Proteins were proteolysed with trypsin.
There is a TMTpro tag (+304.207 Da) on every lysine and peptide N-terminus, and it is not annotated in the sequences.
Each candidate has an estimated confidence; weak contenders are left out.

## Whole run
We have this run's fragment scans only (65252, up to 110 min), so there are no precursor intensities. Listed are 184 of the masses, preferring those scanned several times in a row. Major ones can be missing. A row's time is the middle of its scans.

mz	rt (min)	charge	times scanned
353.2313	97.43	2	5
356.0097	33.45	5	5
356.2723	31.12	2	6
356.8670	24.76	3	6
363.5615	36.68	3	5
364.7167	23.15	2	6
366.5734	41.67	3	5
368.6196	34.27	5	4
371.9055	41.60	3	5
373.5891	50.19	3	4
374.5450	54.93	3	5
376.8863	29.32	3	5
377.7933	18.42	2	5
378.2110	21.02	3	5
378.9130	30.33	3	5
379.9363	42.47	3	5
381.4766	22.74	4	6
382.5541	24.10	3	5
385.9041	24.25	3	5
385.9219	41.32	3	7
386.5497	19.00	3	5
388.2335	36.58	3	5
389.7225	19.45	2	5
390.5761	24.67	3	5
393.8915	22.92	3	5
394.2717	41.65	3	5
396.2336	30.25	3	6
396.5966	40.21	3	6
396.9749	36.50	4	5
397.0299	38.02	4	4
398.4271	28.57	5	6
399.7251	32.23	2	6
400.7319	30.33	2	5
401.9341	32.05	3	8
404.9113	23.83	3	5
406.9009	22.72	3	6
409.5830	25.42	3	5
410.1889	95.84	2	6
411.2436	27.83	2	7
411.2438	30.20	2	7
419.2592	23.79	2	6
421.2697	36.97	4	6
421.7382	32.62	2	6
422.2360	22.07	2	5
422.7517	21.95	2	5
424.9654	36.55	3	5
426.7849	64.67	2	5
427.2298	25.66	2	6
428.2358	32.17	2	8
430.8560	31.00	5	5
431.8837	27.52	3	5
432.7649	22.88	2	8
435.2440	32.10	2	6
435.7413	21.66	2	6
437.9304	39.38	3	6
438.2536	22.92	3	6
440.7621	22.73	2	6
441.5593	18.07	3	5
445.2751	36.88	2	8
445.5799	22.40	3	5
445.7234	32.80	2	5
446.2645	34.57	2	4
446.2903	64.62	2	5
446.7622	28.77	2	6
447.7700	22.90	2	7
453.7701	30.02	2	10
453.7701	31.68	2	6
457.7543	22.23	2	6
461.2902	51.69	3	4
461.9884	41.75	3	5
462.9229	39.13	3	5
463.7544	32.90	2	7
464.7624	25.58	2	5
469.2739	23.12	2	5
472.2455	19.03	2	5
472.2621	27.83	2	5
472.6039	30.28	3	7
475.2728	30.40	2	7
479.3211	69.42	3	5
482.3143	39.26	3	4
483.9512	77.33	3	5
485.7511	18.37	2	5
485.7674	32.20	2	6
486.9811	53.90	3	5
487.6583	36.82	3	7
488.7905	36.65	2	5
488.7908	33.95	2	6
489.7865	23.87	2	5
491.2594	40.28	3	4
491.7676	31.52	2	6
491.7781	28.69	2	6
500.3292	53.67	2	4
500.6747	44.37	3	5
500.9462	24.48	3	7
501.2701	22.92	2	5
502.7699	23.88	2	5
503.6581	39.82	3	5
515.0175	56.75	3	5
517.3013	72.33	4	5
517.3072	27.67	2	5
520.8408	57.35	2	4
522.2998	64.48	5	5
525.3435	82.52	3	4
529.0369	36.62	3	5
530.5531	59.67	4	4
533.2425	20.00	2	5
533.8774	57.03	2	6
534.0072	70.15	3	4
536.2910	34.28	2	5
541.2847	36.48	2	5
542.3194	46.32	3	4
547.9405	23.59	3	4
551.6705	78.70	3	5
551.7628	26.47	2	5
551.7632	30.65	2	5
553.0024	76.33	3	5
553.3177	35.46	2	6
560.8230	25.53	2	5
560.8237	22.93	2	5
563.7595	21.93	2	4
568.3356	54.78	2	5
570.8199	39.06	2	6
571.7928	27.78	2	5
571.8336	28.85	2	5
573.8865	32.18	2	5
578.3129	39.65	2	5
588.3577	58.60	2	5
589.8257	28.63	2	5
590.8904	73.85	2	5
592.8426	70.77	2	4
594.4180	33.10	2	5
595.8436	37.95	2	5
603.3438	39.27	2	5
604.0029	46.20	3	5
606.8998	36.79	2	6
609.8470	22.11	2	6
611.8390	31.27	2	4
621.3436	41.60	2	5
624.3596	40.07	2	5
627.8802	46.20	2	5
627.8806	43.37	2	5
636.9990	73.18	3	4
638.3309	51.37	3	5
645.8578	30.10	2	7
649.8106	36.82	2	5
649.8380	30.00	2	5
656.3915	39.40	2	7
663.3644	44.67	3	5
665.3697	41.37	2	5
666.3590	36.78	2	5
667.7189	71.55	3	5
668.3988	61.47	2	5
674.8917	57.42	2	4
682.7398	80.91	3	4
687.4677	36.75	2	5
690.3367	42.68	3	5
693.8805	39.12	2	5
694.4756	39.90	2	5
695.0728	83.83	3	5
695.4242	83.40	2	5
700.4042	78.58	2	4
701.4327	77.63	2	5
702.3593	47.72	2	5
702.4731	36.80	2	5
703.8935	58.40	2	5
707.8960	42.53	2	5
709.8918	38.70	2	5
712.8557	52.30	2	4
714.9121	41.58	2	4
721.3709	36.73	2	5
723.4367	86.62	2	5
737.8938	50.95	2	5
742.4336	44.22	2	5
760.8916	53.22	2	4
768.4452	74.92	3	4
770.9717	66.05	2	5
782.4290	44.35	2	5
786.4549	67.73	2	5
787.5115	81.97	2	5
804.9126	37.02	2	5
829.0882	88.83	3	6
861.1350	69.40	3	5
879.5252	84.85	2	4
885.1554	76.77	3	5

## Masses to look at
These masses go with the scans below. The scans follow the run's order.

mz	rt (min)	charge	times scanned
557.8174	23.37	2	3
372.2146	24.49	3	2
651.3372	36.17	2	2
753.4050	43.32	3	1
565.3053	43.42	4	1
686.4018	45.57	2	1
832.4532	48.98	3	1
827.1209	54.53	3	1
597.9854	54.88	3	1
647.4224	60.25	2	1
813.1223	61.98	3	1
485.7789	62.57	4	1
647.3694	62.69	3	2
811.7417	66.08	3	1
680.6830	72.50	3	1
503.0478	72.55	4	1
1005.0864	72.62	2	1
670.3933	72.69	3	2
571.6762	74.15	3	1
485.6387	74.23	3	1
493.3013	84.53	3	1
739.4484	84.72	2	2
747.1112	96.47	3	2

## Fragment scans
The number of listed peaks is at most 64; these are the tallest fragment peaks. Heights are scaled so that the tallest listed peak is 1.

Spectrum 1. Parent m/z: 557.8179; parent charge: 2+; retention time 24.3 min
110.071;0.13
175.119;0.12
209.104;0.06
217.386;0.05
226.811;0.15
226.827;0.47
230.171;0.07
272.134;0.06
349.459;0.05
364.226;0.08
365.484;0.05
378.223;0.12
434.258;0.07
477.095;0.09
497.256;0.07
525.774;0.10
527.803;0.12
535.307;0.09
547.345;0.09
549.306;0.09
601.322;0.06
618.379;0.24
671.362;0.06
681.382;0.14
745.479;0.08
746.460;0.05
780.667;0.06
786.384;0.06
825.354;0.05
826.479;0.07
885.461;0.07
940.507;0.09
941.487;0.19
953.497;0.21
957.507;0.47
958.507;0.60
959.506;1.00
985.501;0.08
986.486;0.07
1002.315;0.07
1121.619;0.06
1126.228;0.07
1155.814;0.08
Labelled peaks:
  175.119 y1+
  497.256 y4+
  681.382 y6+
  434.258 b1+
  547.345 b2+
  618.379 b3+
  378.223 b4++
  826.479 b5+
  940.507 b6+
  272.134 y2-NH3+
  549.306 precursor-NH3++
  110.071 imm(H)
Ranking:
- EIAHANR - 98%

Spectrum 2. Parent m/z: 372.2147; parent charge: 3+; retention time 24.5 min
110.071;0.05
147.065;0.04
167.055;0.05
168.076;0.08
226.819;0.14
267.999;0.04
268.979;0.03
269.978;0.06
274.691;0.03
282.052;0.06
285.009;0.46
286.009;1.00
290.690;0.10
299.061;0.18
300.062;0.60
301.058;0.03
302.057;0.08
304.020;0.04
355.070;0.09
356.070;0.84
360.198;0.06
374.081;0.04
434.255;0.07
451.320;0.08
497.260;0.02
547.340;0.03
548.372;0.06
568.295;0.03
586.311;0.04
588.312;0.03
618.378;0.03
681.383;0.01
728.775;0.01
The same neutral mass as scan 1, in a different charge state and at about the same time. The peaks in common include that scan's b1+, b2+, b3+, y4+ and y6+.
Labelled peaks:
  360.198 y3+
  497.260 y4+
  568.295 y5+
  681.383 y6+
  434.255 b1+
  547.340 b2+
  618.378 b3+
  110.071 imm(H)
Ranking:
- EIAHANR - 90%

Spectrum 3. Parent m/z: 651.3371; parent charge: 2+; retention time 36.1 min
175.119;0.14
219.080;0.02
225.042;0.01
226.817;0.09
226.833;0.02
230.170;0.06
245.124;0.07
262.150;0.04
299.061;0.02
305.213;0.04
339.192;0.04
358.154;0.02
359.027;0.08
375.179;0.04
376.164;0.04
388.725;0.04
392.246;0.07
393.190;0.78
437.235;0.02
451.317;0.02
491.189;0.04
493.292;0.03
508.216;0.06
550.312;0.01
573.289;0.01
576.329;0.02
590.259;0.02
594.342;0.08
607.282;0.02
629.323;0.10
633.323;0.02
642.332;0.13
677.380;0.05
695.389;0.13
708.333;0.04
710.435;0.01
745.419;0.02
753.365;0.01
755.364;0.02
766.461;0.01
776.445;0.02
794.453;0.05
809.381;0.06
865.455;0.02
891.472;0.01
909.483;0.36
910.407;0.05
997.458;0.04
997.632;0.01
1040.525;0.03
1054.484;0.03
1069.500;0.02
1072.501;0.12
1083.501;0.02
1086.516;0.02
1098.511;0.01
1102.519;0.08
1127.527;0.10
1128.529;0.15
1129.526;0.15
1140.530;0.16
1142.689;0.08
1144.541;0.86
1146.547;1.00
Labelled peaks:
  175.119 y1+
  262.150 y2+
  393.190 y3+
  508.216 y4+
  607.282 y5+
  708.333 y6+
  809.381 y7+
  392.246 b1+
  493.292 b2+
  594.342 b3+
  695.389 b4+
  794.453 b5+
  909.483 b6+
  1040.525 b7+
  245.124 y2-NH3+
  375.179 y3-H2O+
  376.164 y3-NH3+
  491.189 y4-NH3+
  590.259 y5-NH3+
  576.329 b3-H2O+
  677.380 b4-H2O+
  776.445 b5-H2O+
  891.472 b6-H2O+
  766.461 a5+
  642.332 precursor-H2O++
  305.213 intact tag
Ranking:
- STTTVDMSR - 99%

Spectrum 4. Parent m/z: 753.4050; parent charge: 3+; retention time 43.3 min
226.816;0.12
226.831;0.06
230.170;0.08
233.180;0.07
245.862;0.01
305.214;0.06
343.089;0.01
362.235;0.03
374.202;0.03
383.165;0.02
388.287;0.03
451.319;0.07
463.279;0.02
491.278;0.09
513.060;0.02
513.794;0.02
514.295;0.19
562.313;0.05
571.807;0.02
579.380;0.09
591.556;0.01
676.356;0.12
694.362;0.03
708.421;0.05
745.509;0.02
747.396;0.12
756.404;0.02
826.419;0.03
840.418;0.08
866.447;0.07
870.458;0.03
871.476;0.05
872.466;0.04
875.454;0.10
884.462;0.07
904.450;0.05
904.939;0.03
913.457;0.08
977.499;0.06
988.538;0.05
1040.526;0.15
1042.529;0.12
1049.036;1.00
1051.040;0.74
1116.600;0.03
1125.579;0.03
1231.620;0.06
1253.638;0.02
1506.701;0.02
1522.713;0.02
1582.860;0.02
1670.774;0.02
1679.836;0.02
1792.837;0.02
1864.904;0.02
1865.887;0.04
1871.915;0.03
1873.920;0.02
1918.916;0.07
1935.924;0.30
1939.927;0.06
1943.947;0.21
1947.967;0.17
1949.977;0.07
Labelled peaks:
  451.319 y1+
  579.380 y2+
  708.421 y3+
  871.476 y4+
  514.295 y5++
  571.807 y6++
  756.404 y9++
  1582.860 y10+
  884.462 y12++
  362.235 b1+
  491.278 b2+
  562.313 b3+
  676.356 b4+
  747.396 b5+
  875.454 b6+
  988.538 b7+
  1116.600 b8+
  1231.620 b9+
  694.362 b10++
  1679.836 b12+
  840.418 b12++
  904.450 b13++
  1125.579 y6-NH3+
  1253.638 y7-NH3+
  463.279 a2+
  305.214 intact tag
Ranking:
- GEANAQLQDRYEQK - 99%

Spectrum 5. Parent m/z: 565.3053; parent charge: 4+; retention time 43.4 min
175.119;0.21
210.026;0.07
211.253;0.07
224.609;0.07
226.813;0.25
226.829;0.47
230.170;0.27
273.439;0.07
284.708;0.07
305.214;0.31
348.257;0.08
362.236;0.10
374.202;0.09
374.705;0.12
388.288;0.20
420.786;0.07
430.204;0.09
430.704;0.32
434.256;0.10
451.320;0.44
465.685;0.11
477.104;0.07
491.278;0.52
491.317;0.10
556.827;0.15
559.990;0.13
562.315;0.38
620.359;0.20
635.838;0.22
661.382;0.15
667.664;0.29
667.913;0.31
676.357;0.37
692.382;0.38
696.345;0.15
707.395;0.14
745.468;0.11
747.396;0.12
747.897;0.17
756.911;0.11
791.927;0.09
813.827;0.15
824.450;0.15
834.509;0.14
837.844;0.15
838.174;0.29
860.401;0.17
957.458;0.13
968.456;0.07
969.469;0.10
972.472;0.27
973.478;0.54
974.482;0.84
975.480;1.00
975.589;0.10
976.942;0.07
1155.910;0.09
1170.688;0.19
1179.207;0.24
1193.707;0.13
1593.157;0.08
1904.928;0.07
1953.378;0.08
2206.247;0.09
The same neutral mass as scan 4, in a different charge state and at about the same time. Recurring here: that scan's b1+, b2+, b3+, b4+, b5+ and y1+.
Labelled peaks:
  451.320 y1+
  635.838 y7++
  692.382 y8++
  791.927 y10++
  362.236 b1+
  491.278 b2+
  562.315 b3+
  676.357 b4+
  747.396 b5+
  747.897 y9-NH3++
  305.214 intact tag
Ranking:
- GEANAQLQDRYEQK - 99%

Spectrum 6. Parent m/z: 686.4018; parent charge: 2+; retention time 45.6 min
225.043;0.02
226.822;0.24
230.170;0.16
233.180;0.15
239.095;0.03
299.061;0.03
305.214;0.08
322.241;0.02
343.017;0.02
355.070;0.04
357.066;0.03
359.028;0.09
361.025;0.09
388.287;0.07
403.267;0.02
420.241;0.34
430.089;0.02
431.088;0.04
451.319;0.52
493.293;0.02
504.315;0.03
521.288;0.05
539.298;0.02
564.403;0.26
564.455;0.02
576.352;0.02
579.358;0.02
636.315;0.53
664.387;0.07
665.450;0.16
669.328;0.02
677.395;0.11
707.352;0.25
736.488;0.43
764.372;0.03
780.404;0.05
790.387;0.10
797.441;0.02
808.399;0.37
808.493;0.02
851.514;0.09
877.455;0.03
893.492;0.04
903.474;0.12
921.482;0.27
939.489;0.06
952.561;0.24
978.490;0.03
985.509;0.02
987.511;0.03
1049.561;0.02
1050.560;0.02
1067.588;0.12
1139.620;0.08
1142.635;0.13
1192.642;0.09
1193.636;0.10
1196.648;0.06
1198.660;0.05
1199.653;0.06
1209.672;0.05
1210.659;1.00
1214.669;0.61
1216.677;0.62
Labelled peaks:
  451.319 y1+
  564.403 y2+
  665.450 y3+
  736.488 y4+
  851.514 y5+
  952.561 y6+
  420.241 b1+
  521.288 b2+
  636.315 b3+
  707.352 b4+
  808.399 b5+
  921.482 b6+
  790.387 b5-H2O+
  903.474 b6-H2O+
  493.293 a2+
  780.404 a5+
  893.492 a6+
  677.395 precursor-H2O++
  305.214 intact tag
Ranking:
- DTDATLK - 99%

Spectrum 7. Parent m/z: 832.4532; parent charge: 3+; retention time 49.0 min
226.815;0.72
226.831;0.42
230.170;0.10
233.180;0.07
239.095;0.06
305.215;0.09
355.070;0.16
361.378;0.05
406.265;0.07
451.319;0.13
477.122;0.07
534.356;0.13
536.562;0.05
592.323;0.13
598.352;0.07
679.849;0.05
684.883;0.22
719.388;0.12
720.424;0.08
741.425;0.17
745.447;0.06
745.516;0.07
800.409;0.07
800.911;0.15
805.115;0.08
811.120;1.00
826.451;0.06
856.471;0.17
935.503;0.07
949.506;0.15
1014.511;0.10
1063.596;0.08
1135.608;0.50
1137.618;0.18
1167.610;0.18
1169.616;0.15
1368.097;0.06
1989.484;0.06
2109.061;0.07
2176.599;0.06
Labelled peaks:
  451.319 y1+
  598.352 y2+
  1014.511 y6+
  406.265 b1+
  592.323 b3+
  684.883 b7++
  741.425 b8++
  856.471 b10++
  949.506 b12++
  534.356 y2-CH4SO+
  720.424 y4-CH4SO+
  1063.596 y7-CH4SO+
  811.120 precursor-CH4SO+++
  826.451 precursor-H2O+++
  305.215 intact tag
Ranking:
- TADENTKLTEADM(+15.99)K - 99%

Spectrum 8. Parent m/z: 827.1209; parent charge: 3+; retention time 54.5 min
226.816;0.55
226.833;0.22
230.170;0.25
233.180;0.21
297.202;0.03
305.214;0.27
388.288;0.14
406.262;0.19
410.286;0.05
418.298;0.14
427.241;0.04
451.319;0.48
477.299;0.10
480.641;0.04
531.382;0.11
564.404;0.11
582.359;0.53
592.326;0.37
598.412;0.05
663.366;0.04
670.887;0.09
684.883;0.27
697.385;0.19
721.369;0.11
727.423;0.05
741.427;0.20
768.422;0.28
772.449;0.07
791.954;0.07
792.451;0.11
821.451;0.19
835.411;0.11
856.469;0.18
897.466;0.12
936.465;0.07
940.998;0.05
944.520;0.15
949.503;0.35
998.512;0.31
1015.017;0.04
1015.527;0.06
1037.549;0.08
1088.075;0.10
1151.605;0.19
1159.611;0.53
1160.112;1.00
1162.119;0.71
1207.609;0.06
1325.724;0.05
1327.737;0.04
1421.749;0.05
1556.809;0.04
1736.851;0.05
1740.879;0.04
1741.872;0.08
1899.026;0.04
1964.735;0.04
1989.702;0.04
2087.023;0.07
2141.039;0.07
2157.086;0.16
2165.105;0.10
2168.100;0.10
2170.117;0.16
Against scan 7, this peptide measures about 16.00 Da lighter. Shared peaks include scan 7's b1+, b3+, b7++, b8++, b10++, b12++ and y1+. Moved by the same mass: that scan's y2+ to 582.359, y6+ to 998.512.
Labelled peaks:
  451.319 y1+
  582.359 y2+
  697.385 y3+
  768.422 y4+
  897.466 y5+
  998.512 y6+
  772.449 y8++
  944.520 y11++
  1037.549 y13++
  406.262 b1+
  477.299 b2+
  592.326 b3+
  721.369 b4+
  835.411 b5+
  936.465 b6+
  684.883 b7++
  741.427 b8++
  791.954 b9++
  856.469 b10++
  949.503 b12++
  1015.017 b13++
  940.998 b12-NH3++
  821.451 precursor-NH3+++
  305.214 intact tag
  792.451 b9++ isotope
  1015.527 b13++ isotope
Ranking:
- TADENTKLTEADMK - 99%

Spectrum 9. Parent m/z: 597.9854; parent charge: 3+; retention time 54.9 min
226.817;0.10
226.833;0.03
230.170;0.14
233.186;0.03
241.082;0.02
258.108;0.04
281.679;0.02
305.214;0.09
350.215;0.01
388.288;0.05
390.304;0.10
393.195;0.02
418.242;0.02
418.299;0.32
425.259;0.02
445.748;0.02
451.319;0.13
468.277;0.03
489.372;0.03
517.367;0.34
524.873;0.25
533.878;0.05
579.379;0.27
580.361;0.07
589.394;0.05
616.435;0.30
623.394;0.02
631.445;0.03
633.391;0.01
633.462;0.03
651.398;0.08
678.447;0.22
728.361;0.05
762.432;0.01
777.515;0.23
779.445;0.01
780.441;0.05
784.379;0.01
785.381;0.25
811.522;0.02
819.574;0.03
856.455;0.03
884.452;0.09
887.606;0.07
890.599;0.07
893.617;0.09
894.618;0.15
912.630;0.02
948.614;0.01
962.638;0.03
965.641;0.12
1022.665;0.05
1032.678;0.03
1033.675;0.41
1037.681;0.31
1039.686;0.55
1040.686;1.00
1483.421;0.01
Labelled peaks:
  451.319 y1+
  580.361 y2+
  651.398 y3+
  780.441 y4+
  468.277 b1+
  728.361 b3+
  785.381 b4+
  884.452 b5+
  281.679 y2-H2O++
  633.391 y3-H2O+
  762.432 y4-H2O+
  445.748 y5-H2O++
  856.455 a5+
  305.214 intact tag
Ranking:
- YEMGVQEAEK - 90%

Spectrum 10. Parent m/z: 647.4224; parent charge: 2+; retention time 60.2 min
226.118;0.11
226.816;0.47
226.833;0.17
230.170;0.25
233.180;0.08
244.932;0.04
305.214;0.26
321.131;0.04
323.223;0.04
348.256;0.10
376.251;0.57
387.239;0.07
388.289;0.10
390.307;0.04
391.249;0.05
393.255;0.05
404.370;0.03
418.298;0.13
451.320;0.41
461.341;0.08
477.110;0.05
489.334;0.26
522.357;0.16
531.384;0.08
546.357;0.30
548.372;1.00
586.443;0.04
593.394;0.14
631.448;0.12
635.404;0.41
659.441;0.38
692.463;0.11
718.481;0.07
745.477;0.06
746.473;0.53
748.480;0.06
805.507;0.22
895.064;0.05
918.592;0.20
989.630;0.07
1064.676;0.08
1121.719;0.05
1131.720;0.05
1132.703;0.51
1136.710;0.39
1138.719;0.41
Labelled peaks:
  451.320 y1+
  548.372 y2+
  635.404 y3+
  805.507 y5+
  918.592 y6+
  376.251 b1+
  489.334 b2+
  546.357 b3+
  659.441 b4+
  746.473 b5+
  348.256 a1+
  461.341 a2+
  631.448 a4+
  718.481 a5+
  305.214 intact tag
Ranking:
- ALGLSPK - 99%

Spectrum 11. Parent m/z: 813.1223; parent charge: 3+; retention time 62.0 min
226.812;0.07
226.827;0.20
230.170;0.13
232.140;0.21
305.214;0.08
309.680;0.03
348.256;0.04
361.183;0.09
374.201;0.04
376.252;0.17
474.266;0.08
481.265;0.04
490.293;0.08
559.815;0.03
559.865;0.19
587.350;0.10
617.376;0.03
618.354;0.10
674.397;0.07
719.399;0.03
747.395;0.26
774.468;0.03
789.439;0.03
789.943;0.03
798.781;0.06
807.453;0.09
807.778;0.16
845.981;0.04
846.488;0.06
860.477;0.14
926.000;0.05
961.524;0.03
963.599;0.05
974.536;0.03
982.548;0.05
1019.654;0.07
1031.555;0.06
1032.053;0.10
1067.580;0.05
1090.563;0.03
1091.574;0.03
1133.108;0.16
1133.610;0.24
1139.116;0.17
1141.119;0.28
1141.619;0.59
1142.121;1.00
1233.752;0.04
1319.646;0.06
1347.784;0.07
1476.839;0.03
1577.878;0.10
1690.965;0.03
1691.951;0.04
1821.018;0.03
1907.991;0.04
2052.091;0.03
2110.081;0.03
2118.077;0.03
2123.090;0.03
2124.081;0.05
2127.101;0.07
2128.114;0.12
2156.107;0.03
Labelled peaks:
  232.140 y2+
  361.183 y3+
  474.266 y4+
  587.350 y5+
  1019.654 y6+
  559.865 y7++
  1233.752 y8+
  617.376 y8++
  1347.784 y9+
  674.397 y9++
  1476.839 y10+
  1577.878 y11+
  789.439 y11++
  1690.965 y12+
  845.981 y12++
  974.536 y14++
  1031.555 y15++
  376.252 b1+
  490.293 b2+
  618.354 b3+
  747.395 b4+
  860.477 b5+
  961.524 b6+
  1090.563 b7+
  1319.646 b9+
  926.000 b11++
  982.548 b12++
  348.256 a1+
  719.399 a4+
  807.453 precursor-NH3+++
  305.214 intact tag
  789.943 y11++ isotope
  846.488 y12++ isotope
  1032.053 y15++ isotope
  1091.574 b7+ isotope
Ranking:
- ANQEITENDVKIIEGR - 99%

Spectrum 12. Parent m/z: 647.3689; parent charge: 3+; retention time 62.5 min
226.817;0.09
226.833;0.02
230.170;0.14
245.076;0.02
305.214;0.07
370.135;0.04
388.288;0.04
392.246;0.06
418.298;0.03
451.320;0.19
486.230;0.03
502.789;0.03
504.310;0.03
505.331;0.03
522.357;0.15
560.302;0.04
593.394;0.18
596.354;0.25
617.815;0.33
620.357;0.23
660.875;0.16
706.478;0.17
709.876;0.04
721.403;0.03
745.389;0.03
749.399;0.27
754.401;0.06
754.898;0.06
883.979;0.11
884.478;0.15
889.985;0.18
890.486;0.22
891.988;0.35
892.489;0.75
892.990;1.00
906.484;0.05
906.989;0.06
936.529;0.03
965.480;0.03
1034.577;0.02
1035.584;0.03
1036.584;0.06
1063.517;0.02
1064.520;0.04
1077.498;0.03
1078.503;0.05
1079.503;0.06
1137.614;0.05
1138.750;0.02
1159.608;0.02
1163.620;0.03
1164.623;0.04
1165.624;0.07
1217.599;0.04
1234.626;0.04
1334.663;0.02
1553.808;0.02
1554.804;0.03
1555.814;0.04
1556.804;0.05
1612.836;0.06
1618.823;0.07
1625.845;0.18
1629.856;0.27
Labelled peaks:
  451.320 y1+
  522.357 y2+
  593.394 y3+
  706.478 y4+
  936.529 y6+
  596.354 y8++
  660.875 y9++
  392.246 b1+
  505.331 b2+
  620.357 b3+
  749.399 b4+
  502.789 b6++
  560.302 b7++
  1234.626 b8+
  617.815 b8++
  709.876 b10++
  745.389 b11++
  1217.599 b8-NH3+
  721.403 a4+
  486.230 internal VRDD
  305.214 intact tag
Ranking:
- SLDEVRDDIAAK - 99%

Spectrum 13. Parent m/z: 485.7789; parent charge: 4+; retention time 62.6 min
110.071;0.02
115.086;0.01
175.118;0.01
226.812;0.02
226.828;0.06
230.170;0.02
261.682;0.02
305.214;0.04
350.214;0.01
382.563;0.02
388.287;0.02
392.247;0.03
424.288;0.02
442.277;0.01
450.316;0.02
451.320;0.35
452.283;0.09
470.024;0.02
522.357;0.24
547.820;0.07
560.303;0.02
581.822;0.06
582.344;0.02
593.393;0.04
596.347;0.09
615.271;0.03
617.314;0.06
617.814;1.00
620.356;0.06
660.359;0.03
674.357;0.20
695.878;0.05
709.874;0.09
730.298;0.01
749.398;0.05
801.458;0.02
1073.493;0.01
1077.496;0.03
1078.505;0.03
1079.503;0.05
Same neutral mass as scan 12, in a different charge state and at about the same time. The peaks in common include that scan's b3+, b4+, b7++, b8++, b10++, y1+, y2+ and y3+.
Labelled peaks:
  451.320 y1+
  522.357 y2+
  261.682 y2++
  593.393 y3+
  392.247 b1+
  620.356 b3+
  749.398 b4+
  560.303 b7++
  617.814 b8++
  674.357 b9++
  709.874 b10++
  305.214 intact tag
Ranking:
- SLDEVRDDIAAK - 99%

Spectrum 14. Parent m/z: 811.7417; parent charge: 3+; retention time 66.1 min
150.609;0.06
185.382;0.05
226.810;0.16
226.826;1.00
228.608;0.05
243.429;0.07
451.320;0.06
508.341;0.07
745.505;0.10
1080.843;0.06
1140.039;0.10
Labelled peaks: none made
Ranking: no confident match

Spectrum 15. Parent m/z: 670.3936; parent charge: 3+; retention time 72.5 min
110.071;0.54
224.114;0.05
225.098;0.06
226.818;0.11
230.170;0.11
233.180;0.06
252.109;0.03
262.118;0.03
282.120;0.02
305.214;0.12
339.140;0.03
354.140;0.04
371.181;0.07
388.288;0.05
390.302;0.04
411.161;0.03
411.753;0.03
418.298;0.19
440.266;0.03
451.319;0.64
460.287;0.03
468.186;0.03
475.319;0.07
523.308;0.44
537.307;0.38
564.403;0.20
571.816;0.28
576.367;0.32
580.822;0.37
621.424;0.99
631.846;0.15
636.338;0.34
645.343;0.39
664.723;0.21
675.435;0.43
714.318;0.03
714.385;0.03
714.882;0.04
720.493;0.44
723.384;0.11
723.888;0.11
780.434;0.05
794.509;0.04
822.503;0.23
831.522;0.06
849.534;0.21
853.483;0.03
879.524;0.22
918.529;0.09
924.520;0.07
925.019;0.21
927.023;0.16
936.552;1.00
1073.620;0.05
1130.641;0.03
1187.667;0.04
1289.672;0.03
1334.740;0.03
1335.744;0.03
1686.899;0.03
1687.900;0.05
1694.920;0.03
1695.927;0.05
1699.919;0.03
Labelled peaks:
  451.319 y1+
  564.403 y2+
  621.424 y3+
  720.493 y4+
  849.534 y5+
  1130.641 y8+
  1187.667 y9+
  1334.740 y10+
  418.298 b1+
  475.319 b2+
  576.367 b3+
  675.435 b4+
  822.503 b5+
  879.524 b6+
  936.552 b7+
  537.307 b8++
  580.822 b9++
  1289.672 b10+
  645.343 b10++
  723.384 b12++
  831.522 y5-H2O+
  918.529 b7-H2O+
  571.816 b9-H2O++
  636.338 b10-H2O++
  714.385 b12-H2O++
  390.302 a1+
  794.509 a5+
  664.723 precursor-NH3+++
  225.098 internal HS
  252.109 internal GGH
  262.118 internal FGG
  282.120 internal GHS
  339.140 internal GGHS
  354.140 internal HSE
  411.161 internal GHSE
  110.071 imm(H)
  305.214 intact tag
  714.882 b12-H2O++ isotope
  723.888 b12++ isotope
  1335.744 y10+ isotope
Ranking:
- LGTVFGGHSEVGLK - 99%

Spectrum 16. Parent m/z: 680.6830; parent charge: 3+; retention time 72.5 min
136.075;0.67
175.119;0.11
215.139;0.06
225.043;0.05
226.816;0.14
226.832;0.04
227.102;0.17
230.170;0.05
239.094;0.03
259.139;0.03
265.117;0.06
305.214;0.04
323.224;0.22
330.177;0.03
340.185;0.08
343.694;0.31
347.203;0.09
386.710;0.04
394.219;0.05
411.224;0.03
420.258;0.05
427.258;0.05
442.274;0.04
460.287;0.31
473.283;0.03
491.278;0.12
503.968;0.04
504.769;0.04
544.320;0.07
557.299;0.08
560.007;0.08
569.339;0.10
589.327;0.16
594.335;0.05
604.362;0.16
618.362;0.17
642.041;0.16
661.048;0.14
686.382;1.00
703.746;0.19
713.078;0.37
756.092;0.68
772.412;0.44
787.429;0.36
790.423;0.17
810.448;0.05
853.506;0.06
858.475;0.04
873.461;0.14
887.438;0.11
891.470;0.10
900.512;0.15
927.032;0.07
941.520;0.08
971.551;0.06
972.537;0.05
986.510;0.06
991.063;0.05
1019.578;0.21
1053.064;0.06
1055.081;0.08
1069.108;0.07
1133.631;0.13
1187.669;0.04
Labelled peaks:
  175.119 y1+
  473.283 y4+
  544.320 y5+
  772.412 y7+
  386.710 y7++
  887.438 y8+
  986.510 y9+
  491.278 b2+
  604.362 b3+
  790.423 b5+
  891.470 b6+
  873.461 b6-H2O+
  136.075 imm(Y)
  305.214 intact tag
Ranking:
- ADLADTYVDPMAAQVR - 99%

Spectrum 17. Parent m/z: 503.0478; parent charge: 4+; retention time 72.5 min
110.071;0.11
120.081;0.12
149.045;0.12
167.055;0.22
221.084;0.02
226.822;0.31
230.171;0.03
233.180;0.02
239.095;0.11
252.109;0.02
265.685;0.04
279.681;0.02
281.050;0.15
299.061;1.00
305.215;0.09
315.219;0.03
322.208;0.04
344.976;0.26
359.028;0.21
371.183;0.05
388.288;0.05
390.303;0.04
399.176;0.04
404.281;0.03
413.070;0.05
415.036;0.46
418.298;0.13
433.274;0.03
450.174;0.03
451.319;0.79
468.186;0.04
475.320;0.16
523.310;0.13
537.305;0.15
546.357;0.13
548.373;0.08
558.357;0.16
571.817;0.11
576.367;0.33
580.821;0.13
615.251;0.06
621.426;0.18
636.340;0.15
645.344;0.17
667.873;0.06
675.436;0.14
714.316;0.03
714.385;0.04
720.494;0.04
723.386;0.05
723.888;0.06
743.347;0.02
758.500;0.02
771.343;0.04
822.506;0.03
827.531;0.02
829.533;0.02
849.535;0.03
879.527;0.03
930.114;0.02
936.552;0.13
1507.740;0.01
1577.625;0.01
The same neutral mass as scan 15, in a different charge state and at about the same time. Shared peaks include that scan's b8++, b9++, b10++, b12++, y1+, y3+, y4+ and y5+.
Labelled peaks:
  451.319 y1+
  621.426 y3+
  720.494 y4+
  849.535 y5+
  667.873 y10++
  418.298 b1+
  475.320 b2+
  576.367 b3+
  675.436 b4+
  822.506 b5+
  879.527 b6+
  936.552 b7+
  537.305 b8++
  580.821 b9++
  645.344 b10++
  723.386 b12++
  558.357 b3-H2O+
  571.817 b9-H2O++
  636.340 b10-H2O++
  714.385 b12-H2O++
  390.303 a1+
  548.373 a3+
  252.109 internal GGH
  399.176 internal FGGH
  110.071 imm(H)
  120.081 imm(F)
  305.215 intact tag
  723.888 b12++ isotope
Ranking:
- LGTVFGGHSEVGLK - 99%

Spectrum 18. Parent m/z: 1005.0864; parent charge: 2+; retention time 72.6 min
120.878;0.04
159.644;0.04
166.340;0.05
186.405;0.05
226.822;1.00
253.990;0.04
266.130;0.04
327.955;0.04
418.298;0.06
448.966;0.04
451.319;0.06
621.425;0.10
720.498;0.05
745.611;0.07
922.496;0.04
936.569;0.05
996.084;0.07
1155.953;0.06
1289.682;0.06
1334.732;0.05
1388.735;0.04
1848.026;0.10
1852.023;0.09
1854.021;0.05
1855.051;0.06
The same neutral mass as scan 15, at another charge and at about the same time. Recurring here: scan 15's b1+, b10+, y1+, y3+, y4+ and y10+.
Labelled peaks:
  451.319 y1+
  621.425 y3+
  720.498 y4+
  936.569 y6+
  1334.732 y10+
  418.298 b1+
  1289.682 b10+
  1388.735 b11+
  996.084 precursor-H2O++
Ranking:
- LGTVFGGHSEVGLK - 90%

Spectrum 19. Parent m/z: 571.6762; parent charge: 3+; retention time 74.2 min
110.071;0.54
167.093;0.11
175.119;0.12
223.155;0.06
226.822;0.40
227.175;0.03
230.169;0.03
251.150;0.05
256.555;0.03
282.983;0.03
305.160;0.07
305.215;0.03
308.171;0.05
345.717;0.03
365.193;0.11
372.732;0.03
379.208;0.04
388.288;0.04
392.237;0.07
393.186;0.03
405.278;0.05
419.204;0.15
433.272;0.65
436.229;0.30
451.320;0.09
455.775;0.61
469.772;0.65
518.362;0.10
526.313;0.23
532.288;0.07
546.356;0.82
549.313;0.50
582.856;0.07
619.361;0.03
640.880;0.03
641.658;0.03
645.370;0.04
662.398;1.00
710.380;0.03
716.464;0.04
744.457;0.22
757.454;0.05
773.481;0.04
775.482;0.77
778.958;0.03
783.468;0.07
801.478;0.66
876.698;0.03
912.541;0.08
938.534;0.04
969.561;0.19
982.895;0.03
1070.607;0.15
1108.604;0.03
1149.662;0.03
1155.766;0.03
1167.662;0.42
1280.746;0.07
Labelled peaks:
  175.119 y1+
  379.208 y3+
  436.229 y4+
  549.313 y5+
  662.398 y6+
  775.482 y7+
  912.541 y8+
  969.561 y9+
  1070.607 y10+
  1167.662 y11+
  1280.746 y12+
  640.880 y12++
  433.272 b1+
  546.356 b2+
  744.457 b4+
  801.478 b5+
  938.534 b6+
  469.772 b6++
  526.313 b7++
  582.856 b8++
  305.160 y2-NH3+
  419.204 y4-NH3+
  532.288 y5-NH3+
  645.370 y6-NH3+
  783.468 b5-H2O+
  405.278 a1+
  518.362 a2+
  716.464 a4+
  773.481 a5+
  223.155 internal HL-CO
  227.175 internal LL
  251.150 internal HL
  308.171 internal GHL
  393.186 internal PTGH
  110.071 imm(H)
  305.215 intact tag
Ranking:
- QLPTGHLLIGGFR - 99%

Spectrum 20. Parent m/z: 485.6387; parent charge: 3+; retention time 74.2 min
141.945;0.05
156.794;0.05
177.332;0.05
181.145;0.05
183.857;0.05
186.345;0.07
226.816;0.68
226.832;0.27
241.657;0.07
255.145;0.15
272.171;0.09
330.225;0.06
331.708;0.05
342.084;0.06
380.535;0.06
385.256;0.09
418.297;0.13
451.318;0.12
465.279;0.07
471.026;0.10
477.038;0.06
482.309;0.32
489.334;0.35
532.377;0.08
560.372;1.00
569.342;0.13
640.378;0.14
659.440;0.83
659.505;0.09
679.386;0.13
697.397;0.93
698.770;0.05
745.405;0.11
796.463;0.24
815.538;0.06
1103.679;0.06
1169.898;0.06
Labelled peaks:
  272.171 y2+
  385.256 y3+
  482.309 y4+
  241.657 y4++
  569.342 y5+
  640.378 y6+
  697.397 y7+
  796.463 y8+
  418.297 b1+
  489.334 b2+
  560.372 b3+
  659.440 b4+
  815.538 b6+
  255.145 y2-NH3+
  465.279 y4-NH3+
  679.386 y7-H2O+
  532.377 a3+
Ranking:
- LAAVVGASPLPR - 99%

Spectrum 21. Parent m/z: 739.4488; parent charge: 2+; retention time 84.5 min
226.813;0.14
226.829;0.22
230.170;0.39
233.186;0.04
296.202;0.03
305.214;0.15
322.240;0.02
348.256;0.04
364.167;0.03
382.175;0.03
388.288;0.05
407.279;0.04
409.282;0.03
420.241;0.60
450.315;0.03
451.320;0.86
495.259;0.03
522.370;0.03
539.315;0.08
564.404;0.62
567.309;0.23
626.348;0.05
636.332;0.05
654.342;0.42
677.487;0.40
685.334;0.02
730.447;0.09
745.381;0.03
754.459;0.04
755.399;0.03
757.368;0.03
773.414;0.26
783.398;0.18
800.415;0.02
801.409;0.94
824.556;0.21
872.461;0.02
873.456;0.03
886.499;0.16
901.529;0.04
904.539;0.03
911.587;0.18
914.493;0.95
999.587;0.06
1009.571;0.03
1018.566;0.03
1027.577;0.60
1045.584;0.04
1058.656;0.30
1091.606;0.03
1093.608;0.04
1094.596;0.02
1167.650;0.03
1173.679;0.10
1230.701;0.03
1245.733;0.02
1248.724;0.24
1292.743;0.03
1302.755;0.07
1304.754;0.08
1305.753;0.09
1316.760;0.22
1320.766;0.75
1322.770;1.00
Labelled peaks:
  451.320 y1+
  564.404 y2+
  677.487 y3+
  824.556 y4+
  911.587 y5+
  1058.656 y6+
  420.241 b1+
  567.309 b2+
  654.342 b3+
  801.409 b4+
  914.493 b5+
  1027.577 b6+
  636.332 b3-H2O+
  783.398 b4-H2O+
  1009.571 b6-H2O+
  539.315 a2+
  626.348 a3+
  773.414 a4+
  886.499 a5+
  999.587 a6+
  730.447 precursor-H2O++
  364.167 internal FSF-H2O
  382.175 internal FSF
  495.259 internal FSFI
  305.214 intact tag
Ranking:
- DFSFIIK - 99%

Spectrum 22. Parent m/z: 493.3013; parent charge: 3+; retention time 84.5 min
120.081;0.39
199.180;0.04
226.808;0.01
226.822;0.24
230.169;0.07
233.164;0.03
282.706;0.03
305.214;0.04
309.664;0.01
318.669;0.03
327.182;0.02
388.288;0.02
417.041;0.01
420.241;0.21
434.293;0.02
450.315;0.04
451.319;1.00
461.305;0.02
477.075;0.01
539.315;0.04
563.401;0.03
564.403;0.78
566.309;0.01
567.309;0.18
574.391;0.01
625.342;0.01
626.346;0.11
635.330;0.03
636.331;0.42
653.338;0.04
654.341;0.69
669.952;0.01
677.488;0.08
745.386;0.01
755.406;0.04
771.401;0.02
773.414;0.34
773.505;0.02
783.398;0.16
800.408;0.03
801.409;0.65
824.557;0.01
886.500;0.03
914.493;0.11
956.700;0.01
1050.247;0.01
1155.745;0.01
Same neutral mass as scan 21, at another charge and at about the same time. Recurring here: that scan's b2+, b3+, b4+, b5+, y1+, y2+, y3+ and y4+.
Labelled peaks:
  451.319 y1+
  564.403 y2+
  282.706 y2++
  677.488 y3+
  824.557 y4+
  420.241 b1+
  567.309 b2+
  654.341 b3+
  801.409 b4+
  914.493 b5+
  434.293 y1-NH3+
  636.331 b3-H2O+
  783.398 b4-H2O+
  539.315 a2+
  626.346 a3+
  773.414 a4+
  886.500 a5+
  120.081 imm(F)
  305.214 intact tag
Ranking:
- DFSFIIK - 99%

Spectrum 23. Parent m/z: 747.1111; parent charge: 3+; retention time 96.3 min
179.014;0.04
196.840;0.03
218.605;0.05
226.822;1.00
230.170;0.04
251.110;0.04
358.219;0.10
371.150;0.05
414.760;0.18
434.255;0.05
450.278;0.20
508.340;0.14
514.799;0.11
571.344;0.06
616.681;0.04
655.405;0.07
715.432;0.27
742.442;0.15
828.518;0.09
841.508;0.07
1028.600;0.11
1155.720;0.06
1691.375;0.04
Labelled peaks:
  508.340 y2+
  655.405 y3+
  742.442 y4+
  841.508 y5+
  434.255 b1+
  715.432 b4+
  828.518 b5+
  1028.600 b7+
Ranking:
- EPAILAEISGIVSFGK - 99%

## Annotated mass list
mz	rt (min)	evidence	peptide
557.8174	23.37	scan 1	EIAHANR
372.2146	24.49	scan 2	EIAHANR
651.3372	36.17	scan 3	STTTVDMSR
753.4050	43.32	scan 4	GEANAQLQDRYEQK
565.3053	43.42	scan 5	GEANAQLQDRYEQK
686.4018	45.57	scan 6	DTDATLK
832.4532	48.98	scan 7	TADENTKLTEADM(+15.99)K
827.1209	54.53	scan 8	TADENTKLTEADMK
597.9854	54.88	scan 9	YEMGVQEAEK
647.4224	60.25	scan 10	ALGLSPK
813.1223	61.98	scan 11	ANQEITENDVKIIEGR
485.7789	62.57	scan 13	SLDEVRDDIAAK
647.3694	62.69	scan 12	SLDEVRDDIAAK
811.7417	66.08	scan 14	no label
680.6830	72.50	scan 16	ADLADTYVDPMAAQVR
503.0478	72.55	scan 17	LGTVFGGHSEVGLK
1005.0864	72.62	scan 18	LGTVFGGHSEVGLK
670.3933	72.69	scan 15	LGTVFGGHSEVGLK
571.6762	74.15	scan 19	QLPTGHLLIGGFR
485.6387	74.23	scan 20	LAAVVGASPLPR
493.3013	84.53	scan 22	DFSFIIK
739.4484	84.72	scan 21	DFSFIIK
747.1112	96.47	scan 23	EPAILAEISGIVSFGK